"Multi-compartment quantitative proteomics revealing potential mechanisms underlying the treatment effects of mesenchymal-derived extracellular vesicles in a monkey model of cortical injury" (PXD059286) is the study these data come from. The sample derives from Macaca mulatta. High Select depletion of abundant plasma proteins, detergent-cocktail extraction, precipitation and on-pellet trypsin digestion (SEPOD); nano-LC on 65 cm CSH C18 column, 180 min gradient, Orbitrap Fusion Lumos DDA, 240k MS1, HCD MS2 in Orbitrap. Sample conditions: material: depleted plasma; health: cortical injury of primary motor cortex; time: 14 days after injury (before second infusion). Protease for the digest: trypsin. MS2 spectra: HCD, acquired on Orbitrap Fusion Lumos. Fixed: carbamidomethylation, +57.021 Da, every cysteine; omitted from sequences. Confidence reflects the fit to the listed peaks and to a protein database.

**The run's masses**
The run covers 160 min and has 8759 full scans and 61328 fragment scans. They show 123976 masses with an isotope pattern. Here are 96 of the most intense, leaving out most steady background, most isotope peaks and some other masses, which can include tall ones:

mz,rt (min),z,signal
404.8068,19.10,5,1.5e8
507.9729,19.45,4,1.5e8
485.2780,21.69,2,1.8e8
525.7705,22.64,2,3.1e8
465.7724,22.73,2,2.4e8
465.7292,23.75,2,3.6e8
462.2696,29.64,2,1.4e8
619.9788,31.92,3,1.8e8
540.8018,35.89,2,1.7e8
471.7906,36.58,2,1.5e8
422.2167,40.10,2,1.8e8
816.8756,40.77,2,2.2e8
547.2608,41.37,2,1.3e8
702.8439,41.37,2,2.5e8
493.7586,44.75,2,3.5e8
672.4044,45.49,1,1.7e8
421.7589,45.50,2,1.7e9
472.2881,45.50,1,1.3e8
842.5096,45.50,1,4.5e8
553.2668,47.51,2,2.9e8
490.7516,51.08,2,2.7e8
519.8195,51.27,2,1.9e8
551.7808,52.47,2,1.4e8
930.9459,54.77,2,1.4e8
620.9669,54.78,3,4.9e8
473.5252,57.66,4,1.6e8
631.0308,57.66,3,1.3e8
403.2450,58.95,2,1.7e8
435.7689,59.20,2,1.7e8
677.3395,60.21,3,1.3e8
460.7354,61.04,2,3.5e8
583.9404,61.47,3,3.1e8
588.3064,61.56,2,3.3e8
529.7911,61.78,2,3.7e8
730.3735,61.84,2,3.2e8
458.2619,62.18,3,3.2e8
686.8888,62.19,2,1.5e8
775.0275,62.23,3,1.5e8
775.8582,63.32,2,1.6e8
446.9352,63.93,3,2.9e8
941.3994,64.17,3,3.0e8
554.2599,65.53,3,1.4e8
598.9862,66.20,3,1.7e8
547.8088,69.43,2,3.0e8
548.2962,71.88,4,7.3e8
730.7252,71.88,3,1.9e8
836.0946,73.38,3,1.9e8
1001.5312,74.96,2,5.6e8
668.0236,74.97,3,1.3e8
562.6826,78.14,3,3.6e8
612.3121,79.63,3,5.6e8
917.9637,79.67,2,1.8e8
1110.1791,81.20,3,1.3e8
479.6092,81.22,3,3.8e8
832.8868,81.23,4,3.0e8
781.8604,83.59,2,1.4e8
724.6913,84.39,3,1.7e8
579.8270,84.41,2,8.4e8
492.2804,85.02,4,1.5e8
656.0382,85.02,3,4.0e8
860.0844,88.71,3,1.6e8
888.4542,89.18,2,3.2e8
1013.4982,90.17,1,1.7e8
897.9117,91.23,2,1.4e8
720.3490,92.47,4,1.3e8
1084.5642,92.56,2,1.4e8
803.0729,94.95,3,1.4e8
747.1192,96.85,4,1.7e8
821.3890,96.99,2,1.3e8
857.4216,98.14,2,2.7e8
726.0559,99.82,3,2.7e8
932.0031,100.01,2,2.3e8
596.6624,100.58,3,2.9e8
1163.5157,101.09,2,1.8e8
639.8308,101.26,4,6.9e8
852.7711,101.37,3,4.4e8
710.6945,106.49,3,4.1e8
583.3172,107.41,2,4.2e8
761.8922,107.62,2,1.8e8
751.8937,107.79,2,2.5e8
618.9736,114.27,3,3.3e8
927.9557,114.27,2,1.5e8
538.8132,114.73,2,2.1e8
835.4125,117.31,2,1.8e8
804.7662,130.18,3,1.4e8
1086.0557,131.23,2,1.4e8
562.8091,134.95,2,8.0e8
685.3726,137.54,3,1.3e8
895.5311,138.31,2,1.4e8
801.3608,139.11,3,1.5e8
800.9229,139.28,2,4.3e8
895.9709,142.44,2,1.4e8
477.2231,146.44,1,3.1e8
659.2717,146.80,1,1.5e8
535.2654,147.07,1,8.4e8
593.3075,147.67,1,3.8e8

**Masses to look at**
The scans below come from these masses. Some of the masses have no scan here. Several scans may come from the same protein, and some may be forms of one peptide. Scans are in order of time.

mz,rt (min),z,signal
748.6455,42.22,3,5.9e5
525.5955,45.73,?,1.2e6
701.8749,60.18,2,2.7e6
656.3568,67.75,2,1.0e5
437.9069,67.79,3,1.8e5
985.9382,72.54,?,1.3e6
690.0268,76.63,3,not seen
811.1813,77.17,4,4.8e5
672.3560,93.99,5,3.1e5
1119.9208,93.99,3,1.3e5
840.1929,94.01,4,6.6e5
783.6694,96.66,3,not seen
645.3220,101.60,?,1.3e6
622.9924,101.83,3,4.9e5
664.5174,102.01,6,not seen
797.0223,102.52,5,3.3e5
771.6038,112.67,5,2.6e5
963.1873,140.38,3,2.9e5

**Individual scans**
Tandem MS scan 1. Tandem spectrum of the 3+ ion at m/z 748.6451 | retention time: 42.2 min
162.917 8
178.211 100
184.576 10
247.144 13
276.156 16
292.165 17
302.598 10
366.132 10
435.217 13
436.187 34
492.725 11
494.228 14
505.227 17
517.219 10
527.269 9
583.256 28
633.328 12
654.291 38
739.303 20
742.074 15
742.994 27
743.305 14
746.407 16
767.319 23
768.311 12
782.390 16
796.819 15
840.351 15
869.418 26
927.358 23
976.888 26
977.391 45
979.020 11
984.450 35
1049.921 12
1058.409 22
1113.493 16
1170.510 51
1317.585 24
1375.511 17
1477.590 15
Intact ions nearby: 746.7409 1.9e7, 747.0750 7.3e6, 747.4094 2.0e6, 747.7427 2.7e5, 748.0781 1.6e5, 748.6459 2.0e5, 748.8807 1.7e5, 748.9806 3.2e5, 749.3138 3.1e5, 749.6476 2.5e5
Assignment: KYSDASDCFGEDSKAFCEK
Confidence: 0.99
From: Alpha-2-macroglobulin (A2M, I0FKF5)
Ions assigned: [(1170.51, "y_10"), (977.39, "y_17(2+) isotope"), (654.29, "y_5"), (984.45, "y_8"), (436.19, "y_3"), (583.26, "y_4"), (976.89, "y_17(2+)"), (869.42, "y_7"), (1317.59, "y_11"), (927.36, "b_8"), (767.32, "b_7"), (1058.41, "y_18(2+)"), (739.30, "y_12(2+)"), (292.17, "b_2"), (1375.51, "b_12"), (1113.49, "y_9"), (276.16, "y_2"), (782.39, "y_6"), (1477.59, "y_12"), (840.35, "y_14(2+)"), (796.82, "y_13(2+)"), (494.23, "b_4"), (435.22, "y_7(2+)"), (1049.92, "y_18-NH3(2+)"), (492.73, "y_8(2+)"), (366.13, "int YSD")]

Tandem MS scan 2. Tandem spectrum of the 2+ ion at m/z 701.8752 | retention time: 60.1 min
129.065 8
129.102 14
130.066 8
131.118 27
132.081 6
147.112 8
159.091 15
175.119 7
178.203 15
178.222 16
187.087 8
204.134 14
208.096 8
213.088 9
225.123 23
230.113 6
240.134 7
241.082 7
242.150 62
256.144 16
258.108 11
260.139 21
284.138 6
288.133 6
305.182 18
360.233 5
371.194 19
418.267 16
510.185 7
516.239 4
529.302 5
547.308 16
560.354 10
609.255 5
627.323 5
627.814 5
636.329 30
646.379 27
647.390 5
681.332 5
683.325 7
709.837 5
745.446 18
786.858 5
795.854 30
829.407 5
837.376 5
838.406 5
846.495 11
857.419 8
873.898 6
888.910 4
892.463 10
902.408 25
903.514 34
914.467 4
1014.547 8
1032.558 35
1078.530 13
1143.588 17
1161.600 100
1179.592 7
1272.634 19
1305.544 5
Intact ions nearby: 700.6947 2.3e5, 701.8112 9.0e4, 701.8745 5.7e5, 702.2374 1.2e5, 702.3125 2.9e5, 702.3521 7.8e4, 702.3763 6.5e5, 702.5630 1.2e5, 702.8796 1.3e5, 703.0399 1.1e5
Assignment: IQEEGTVVELTGK
Confidence: 0.99
From: Alpha-2-macroglobulin (A2M, I0FKF5)
Ions assigned: [(1161.60, "y_11"), (242.15, "b_2"), (1032.56, "y_10"), (903.51, "y_9"), (636.33, "y_12-H2O(2+)"), (646.38, "y_6"), (225.12, "b_2-NH3"), (1272.63, "y_12-NH3"), (371.19, "b_3"), (745.45, "y_7"), (305.18, "y_3"), (1143.59, "y_11-H2O"), (547.31, "y_5"), (418.27, "y_4"), (129.10, "y_1-H2O"), (204.13, "y_2"), (258.11, "int QE"), (846.50, "y_8"), (1014.55, "y_10-H2O"), (147.11, "y_1"), (230.11, "int QE-CO"), (529.30, "y_5-H2O")]

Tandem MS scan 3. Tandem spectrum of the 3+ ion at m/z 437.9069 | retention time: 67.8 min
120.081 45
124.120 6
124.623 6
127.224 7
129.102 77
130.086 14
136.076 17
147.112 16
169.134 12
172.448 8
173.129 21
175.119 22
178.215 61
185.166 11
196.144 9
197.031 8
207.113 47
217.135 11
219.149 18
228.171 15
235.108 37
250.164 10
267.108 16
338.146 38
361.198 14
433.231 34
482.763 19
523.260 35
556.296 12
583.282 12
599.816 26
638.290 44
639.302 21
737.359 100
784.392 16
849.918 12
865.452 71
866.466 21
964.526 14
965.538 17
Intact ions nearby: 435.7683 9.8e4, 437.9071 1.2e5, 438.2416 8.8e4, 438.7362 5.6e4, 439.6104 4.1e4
Assignment: LSFVKVDSNFR
Confidence: 0.99
From: Alpha-2-macroglobulin (A2M, I0FKF5)
Ions assigned: [(737.36, "y_6"), (865.45, "y_7"), (207.11, "int SF-CO"), (120.08, "Imm-F"), (638.29, "y_5"), (235.11, "int SF"), (523.26, "y_4"), (433.23, "y_7(2+)"), (599.82, "y_10(2+)"), (175.12, "y_1"), (173.13, "a_2"), (482.76, "y_8(2+)"), (965.54, "y_8 isotope"), (228.17, "int VK"), (964.53, "y_8"), (556.30, "y_9(2+)")]

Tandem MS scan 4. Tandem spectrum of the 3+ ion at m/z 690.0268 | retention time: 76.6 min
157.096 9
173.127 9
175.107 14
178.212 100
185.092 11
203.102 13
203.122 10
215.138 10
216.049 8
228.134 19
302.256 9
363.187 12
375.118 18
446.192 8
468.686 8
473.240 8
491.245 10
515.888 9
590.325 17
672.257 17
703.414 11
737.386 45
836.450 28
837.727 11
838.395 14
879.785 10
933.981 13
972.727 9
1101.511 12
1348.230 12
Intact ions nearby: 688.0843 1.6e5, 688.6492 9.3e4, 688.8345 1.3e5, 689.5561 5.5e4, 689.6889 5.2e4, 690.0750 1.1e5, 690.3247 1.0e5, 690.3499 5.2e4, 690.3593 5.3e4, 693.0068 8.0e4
Assignment: TTVMVKNEESLVFVQTDK
Confidence: 0.90
From: Alpha-2-macroglobulin (A2M, I0FKF5)
Ions assigned: [(737.39, "y_6"), (836.45, "y_7"), (175.11, "a_2"), (203.10, "b_2"), (363.19, "y_3"), (185.09, "b_2-H2O"), (491.25, "y_4"), (473.24, "y_4-H2O")]

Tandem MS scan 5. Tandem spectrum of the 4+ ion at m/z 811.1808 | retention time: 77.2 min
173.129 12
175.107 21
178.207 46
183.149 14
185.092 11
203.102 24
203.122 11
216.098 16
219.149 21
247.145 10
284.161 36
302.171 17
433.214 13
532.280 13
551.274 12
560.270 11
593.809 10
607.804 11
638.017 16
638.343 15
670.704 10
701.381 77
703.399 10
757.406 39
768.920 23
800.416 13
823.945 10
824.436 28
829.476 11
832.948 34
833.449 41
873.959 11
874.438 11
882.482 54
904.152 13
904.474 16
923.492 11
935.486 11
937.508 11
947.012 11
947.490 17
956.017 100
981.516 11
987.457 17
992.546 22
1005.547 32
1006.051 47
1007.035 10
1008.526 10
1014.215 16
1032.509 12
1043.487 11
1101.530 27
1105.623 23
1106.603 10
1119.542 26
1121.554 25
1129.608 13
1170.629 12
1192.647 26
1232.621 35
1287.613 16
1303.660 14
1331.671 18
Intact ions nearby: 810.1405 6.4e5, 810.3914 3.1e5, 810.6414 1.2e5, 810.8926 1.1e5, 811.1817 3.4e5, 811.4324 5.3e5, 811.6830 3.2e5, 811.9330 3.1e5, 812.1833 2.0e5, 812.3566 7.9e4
Assignment: TTVMVKNEESLVFVQTDKSIYKPEQTVK
Confidence: 0.99
From: Alpha-2-macroglobulin (A2M, I0FKF5)
Ions assigned: [(956.02, "y_16(2+)"), (701.38, "y_6"), (882.48, "y_15(2+)"), (1006.05, "y_17(2+) isotope"), (833.45, "y_14(2+) isotope"), (757.41, "b_7-NH3"), (284.16, "b_3-H2O"), (1232.62, "b_11"), (832.95, "y_14(2+)"), (1005.55, "y_17(2+)"), (824.44, "y_14-NH3(2+)"), (1101.53, "b_10-H2O"), (1192.65, "y_10"), (1119.54, "b_10"), (203.10, "b_2"), (768.92, "y_13(2+)"), (1105.62, "y_9"), (992.55, "y_8"), (219.15, "int VF-CO"), (175.11, "a_2"), (1331.67, "b_12"), (947.49, "y_16-NH3(2+)"), (302.17, "b_3"), (904.15, "y_23(3+)"), (433.21, "b_4"), (532.28, "b_5"), (551.27, "b_10-H2O(2+)"), (1032.51, "b_9"), (607.80, "b_11-H2O(2+)"), (873.96, "y_15-NH3(2+)"), (829.48, "y_7"), (560.27, "b_10(2+)"), (947.01, "y_16-H2O(2+)"), (185.09, "b_2-H2O"), (247.15, "int VF"), (823.95, "y_14-H2O(2+)"), (670.70, "y_17(3+)")]

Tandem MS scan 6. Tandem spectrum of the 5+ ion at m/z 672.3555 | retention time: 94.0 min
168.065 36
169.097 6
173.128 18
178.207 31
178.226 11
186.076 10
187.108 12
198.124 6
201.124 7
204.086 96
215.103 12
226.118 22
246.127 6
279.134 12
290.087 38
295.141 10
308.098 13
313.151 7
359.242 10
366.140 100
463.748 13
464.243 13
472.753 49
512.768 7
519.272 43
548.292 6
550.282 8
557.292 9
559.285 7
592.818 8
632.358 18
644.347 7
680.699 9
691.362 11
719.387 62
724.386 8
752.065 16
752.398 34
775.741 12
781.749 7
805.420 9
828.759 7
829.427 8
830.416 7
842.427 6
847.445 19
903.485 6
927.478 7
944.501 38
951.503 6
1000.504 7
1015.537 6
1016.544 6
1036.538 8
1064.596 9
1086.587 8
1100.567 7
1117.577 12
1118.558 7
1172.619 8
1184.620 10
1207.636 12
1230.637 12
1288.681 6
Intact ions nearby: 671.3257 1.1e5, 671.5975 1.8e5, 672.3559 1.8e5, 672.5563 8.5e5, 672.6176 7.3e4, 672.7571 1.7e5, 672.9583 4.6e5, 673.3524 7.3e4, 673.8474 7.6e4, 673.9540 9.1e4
Assignment: VDLSFRPSQSLPASHAHLQVTAAPQSLCALR
Confidence: 0.90
From: Alpha-2-macroglobulin (A2M, I0FKF5)
Ions assigned: [(719.39, "y_6"), (472.75, "y_8(2+)"), (519.27, "y_4"), (944.50, "y_8"), (226.12, "int PQ"), (847.45, "y_7"), (173.13, "int LS-CO"), (632.36, "y_5"), (463.75, "y_8-H2O(2+)"), (464.24, "y_8-NH3(2+)"), (1117.58, "b_10"), (1230.64, "b_11"), (215.10, "b_2"), (1207.64, "b_23(2+)"), (187.11, "a_2"), (691.36, "b_19(3+)"), (295.14, "int PSQ-H2O"), (359.24, "y_3"), (805.42, "b_23(3+)"), (829.43, "y_7-H2O"), (550.28, "b_10-H2O(2+)"), (724.39, "b_20(3+)"), (1036.54, "b_19(2+)"), (1086.59, "y_10"), (559.29, "b_10(2+)"), (313.15, "int PSQ"), (927.48, "y_8-NH3"), (201.12, "int LS"), (781.75, "b_22(3+)"), (1000.50, "b_28(3+)"), (830.42, "y_7-NH3"), (1016.54, "y_9 isotope"), (198.12, "int PQ-CO"), (169.10, "int PA"), (1015.54, "y_9")]

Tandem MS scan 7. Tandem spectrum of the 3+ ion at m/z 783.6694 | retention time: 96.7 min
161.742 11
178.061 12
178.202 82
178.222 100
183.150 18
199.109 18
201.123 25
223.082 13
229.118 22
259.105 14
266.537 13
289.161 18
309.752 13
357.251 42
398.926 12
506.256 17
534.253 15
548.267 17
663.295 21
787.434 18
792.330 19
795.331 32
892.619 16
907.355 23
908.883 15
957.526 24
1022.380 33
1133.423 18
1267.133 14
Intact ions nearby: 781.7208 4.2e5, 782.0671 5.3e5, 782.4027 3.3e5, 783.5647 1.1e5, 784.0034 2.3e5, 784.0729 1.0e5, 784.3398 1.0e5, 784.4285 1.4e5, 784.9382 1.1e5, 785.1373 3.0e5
Assignment: DLTGFPEPLNDQDDEDCVNR
Confidence: 0.90
From: Alpha-2-macroglobulin (A2M, I0FKF5)
Ions assigned: [(1022.38, "y_8"), (795.33, "y_13(2+)"), (201.12, "a_2"), (907.36, "y_7"), (229.12, "b_2"), (663.30, "y_5"), (792.33, "y_6"), (289.16, "y_2"), (1133.42, "y_9-NH3"), (548.27, "y_4"), (534.25, "b_5")]

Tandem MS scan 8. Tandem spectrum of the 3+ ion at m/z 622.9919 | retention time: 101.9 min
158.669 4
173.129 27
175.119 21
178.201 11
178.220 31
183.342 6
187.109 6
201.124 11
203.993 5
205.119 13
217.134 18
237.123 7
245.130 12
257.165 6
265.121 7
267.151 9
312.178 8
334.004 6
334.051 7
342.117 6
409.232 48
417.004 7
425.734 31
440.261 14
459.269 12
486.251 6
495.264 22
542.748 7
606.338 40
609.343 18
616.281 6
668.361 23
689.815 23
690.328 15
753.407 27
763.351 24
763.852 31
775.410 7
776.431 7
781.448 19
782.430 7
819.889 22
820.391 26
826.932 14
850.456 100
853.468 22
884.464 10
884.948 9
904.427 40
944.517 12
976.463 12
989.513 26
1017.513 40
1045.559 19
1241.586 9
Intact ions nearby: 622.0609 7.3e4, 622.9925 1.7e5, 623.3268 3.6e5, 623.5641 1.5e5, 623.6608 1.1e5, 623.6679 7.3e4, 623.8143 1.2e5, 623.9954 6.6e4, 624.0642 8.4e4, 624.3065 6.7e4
Assignment: VDSNFRQGIPFFGQVR
Confidence: 0.99
From: Alpha-2-macroglobulin (A2M, I0FKF5)
Ions assigned: [(850.46, "y_7"), (1017.51, "b_9"), (904.43, "b_8"), (606.34, "y_5"), (425.73, "y_7(2+)"), (753.41, "y_6"), (989.51, "a_9"), (175.12, "y_1"), (826.93, "y_14(2+)"), (459.27, "y_4"), (884.46, "y_15(2+)"), (187.11, "a_2"), (257.17, "y_2-NH3")]

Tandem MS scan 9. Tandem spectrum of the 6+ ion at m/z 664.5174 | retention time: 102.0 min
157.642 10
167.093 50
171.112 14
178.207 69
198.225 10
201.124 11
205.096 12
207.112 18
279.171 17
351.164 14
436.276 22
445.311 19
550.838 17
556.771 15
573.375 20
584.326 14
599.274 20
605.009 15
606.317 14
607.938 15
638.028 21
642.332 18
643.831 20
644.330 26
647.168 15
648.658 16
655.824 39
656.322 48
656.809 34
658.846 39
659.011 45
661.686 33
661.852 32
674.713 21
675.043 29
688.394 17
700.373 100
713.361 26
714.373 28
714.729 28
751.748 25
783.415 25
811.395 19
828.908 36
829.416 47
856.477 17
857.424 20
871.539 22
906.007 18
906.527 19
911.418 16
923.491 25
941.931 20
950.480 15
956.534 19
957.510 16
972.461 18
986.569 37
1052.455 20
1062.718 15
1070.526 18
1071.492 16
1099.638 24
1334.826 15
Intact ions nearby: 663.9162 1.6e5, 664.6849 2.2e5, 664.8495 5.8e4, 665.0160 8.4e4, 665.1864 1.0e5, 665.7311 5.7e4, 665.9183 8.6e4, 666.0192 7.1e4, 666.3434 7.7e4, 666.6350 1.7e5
Assignment: SFVHLEPLPHELPCGQTQTVQAHYILN[Deamidated]GGALQGLKK
Confidence: 0.90
From: Alpha-2-macroglobulin (A2M, I0FKF5)
Ions assigned: [(700.37, "b_12(2+)"), (829.42, "y_23(3+)"), (986.57, "y_10"), (828.91, "b_14(2+)"), (661.69, "p-NH3(6+)"), (661.85, "p-NH3(6+) isotope"), (644.33, "b_11(2+) isotope"), (713.36, "b_6"), (923.49, "b_8"), (1099.64, "y_11"), (436.28, "y_9(2+)"), (871.54, "y_9"), (638.03, "y_18(3+)"), (573.38, "y_5"), (857.42, "b_15(2+)"), (643.83, "b_11(2+)"), (445.31, "y_4"), (956.53, "y_18(2+)"), (906.01, "y_17(2+)"), (207.11, "a_2"), (856.48, "y_16(2+)"), (688.39, "y_13(2+)"), (584.33, "b_5")]

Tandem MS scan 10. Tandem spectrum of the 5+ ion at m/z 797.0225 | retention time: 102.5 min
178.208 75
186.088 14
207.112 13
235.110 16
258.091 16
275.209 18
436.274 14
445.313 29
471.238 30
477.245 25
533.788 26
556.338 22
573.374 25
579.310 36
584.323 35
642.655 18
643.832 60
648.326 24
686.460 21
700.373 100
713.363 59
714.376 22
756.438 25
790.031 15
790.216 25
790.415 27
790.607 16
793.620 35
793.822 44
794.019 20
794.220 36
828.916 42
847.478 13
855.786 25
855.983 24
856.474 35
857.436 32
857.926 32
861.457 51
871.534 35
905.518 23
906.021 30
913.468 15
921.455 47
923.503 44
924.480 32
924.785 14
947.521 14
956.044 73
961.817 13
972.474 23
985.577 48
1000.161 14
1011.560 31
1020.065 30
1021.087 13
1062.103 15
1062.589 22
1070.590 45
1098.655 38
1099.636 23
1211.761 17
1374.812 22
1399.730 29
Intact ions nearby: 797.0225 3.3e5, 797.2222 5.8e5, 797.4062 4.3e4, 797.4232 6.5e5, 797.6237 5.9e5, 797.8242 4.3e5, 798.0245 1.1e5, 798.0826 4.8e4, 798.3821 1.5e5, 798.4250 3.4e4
Against scan 9, the neutral mass is about 0.98 Da lighter. The peaks in common include scan 9's b_11(2+), b_12(2+), b_14(2+), b_15(2+), y_4, y_5, y_9 and y_9(2+). Moved by the same mass, divided by the ion's charge: scan 9's y_10 to 985.58, y_11 to 1098.66, y_16(2+) to 855.98, y_17(2+) to 905.52, y_18(2+) to 956.04.
Assignment: SFVHLEPLPHELPCGQTQTVQAHYILNGGALQGLKK
Confidence: 0.99
From: Alpha-2-macroglobulin (A2M, I0FKF5)
Ions assigned: [(700.37, "b_12(2+)"), (956.04, "y_18(2+)"), (643.83, "b_11(2+)"), (713.36, "b_6"), (861.46, "y_24(3+)"), (985.58, "y_10"), (921.46, "b_16(2+)"), (1070.59, "y_20(2+)"), (923.50, "b_8"), (793.82, "p-NH3(5+) isotope"), (828.92, "b_14(2+)"), (1098.66, "y_11"), (794.22, "p-NH3(5+) 3rd isotope"), (579.31, "b_10(2+)"), (584.32, "b_5"), (871.53, "y_9"), (793.62, "p-NH3(5+)"), (857.44, "b_15(2+)"), (1011.56, "y_19-NH3(2+)"), (471.24, "b_4"), (1020.07, "y_19(2+)"), (906.02, "y_17(2+) isotope"), (445.31, "y_4"), (1399.73, "b_12"), (756.44, "y_14(2+)"), (477.25, "int HLEP"), (573.37, "y_5"), (648.33, "b_17(3+)"), (855.98, "y_16(2+)"), (905.52, "y_17(2+)"), (1374.81, "y_13"), (556.34, "y_5-NH3"), (686.46, "y_6"), (794.02, "p-NH3(5+) 2nd isotope"), (275.21, "y_2"), (1211.76, "y_12"), (258.09, "int PC"), (235.11, "b_2"), (1062.10, "y_20-NH3(2+)"), (186.09, "int GQ"), (436.27, "y_9(2+)"), (947.52, "y_18-NH3(2+)"), (847.48, "y_16-NH3(2+)"), (961.82, "b_25(3+)"), (207.11, "a_2")]

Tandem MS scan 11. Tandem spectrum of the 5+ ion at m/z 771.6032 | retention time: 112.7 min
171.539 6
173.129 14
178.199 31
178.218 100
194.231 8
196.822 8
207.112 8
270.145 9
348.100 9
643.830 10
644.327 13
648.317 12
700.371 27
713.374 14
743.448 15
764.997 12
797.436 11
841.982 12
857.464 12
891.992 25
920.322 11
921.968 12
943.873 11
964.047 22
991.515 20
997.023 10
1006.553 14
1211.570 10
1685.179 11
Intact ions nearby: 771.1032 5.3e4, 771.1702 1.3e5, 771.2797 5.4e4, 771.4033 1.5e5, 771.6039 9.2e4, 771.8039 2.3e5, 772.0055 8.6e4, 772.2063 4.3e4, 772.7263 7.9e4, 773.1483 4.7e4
Assignment: SFVHLEPLPHELPCGQTQTVQAHYILNGGALQGLK at M+1
Confidence: 0.60
Close rivals: something else (0.40)
From: Alpha-2-macroglobulin (A2M, I0FKF5), if the peptide is right
Ions assigned: [(700.37, "b_12(2+)"), (891.99, "y_17(2+)"), (743.45, "y_8"), (1006.55, "y_19(2+)"), (713.37, "b_6"), (644.33, "b_11(2+) isotope"), (648.32, "b_17(3+)"), (643.83, "b_11(2+)"), (207.11, "a_2")]

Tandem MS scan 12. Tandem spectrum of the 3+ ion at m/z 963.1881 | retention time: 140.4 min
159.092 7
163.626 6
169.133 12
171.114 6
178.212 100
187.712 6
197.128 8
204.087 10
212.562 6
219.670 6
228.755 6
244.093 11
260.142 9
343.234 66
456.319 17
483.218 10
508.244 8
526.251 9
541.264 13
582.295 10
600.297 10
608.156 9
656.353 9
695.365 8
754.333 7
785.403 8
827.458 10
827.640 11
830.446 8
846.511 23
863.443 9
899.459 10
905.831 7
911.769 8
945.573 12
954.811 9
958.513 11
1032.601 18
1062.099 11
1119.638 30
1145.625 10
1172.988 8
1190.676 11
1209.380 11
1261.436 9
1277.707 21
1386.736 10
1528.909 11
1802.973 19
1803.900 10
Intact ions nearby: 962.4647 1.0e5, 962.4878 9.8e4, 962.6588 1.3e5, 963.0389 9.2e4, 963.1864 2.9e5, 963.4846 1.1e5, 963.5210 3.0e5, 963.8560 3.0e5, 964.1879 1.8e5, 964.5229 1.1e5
Assignment: AVDQSVLLMKPDAELSASSVYNLLPVK
Confidence: 0.90
From: Alpha-2-macroglobulin (A2M, I0FKF5)
Ions assigned: [(343.23, "y_3"), (1119.64, "y_10"), (846.51, "y_7"), (1277.71, "y_12"), (1802.97, "y_17"), (1032.60, "y_9"), (456.32, "y_4"), (945.57, "y_8"), (1190.68, "y_11"), (582.30, "b_6-H2O"), (483.22, "b_5-H2O"), (600.30, "b_6"), (526.25, "int PDAEL"), (695.37, "b_7-H2O"), (171.11, "b_2")]

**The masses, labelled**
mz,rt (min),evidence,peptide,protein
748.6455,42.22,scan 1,KYSDASDCFGEDSKAFCEK,A2M
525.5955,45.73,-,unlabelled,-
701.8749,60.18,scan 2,IQEEGTVVELTGK,A2M
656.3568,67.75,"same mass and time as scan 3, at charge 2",LSFVKVDSNFR,A2M
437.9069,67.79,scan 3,LSFVKVDSNFR,A2M
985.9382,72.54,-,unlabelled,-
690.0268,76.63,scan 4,TTVMVKNEESLVFVQTDK,A2M
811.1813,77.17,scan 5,TTVMVKNEESLVFVQTDKSIYKPEQTVK,A2M
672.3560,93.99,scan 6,VDLSFRPSQSLPASHAHLQVTAAPQSLCALR,A2M
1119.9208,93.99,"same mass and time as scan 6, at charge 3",VDLSFRPSQSLPASHAHLQVTAAPQSLCALR,A2M
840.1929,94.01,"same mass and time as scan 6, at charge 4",VDLSFRPSQSLPASHAHLQVTAAPQSLCALR,A2M
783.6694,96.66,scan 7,DLTGFPEPLNDQDDEDCVNR,A2M
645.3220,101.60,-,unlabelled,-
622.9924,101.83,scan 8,VDSNFRQGIPFFGQVR,A2M
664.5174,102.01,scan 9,SFVHLEPLPHELPCGQTQTVQAHYILN[Deamidated]GGALQGLKK,A2M
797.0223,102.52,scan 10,SFVHLEPLPHELPCGQTQTVQAHYILNGGALQGLKK,A2M
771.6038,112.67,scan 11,SFVHLEPLPHELPCGQTQTVQAHYILNGGALQGLK at M+1 (uncertain),"A2M, if the peptide is right"
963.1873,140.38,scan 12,AVDQSVLLMKPDAELSASSVYNLLPVK,A2M

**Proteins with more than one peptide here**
- Scans 1, 2, 3, 4, 5, 6, 7, 8, 9, 10 and 12: 10 peptides of Alpha-2-macroglobulin (A2M, I0FKF5). These scans cover residues 118-145, 271-289, 326-338, 350-370, 457-492 and 568-645 of its 1474 residues. Scan 11 may belong here too.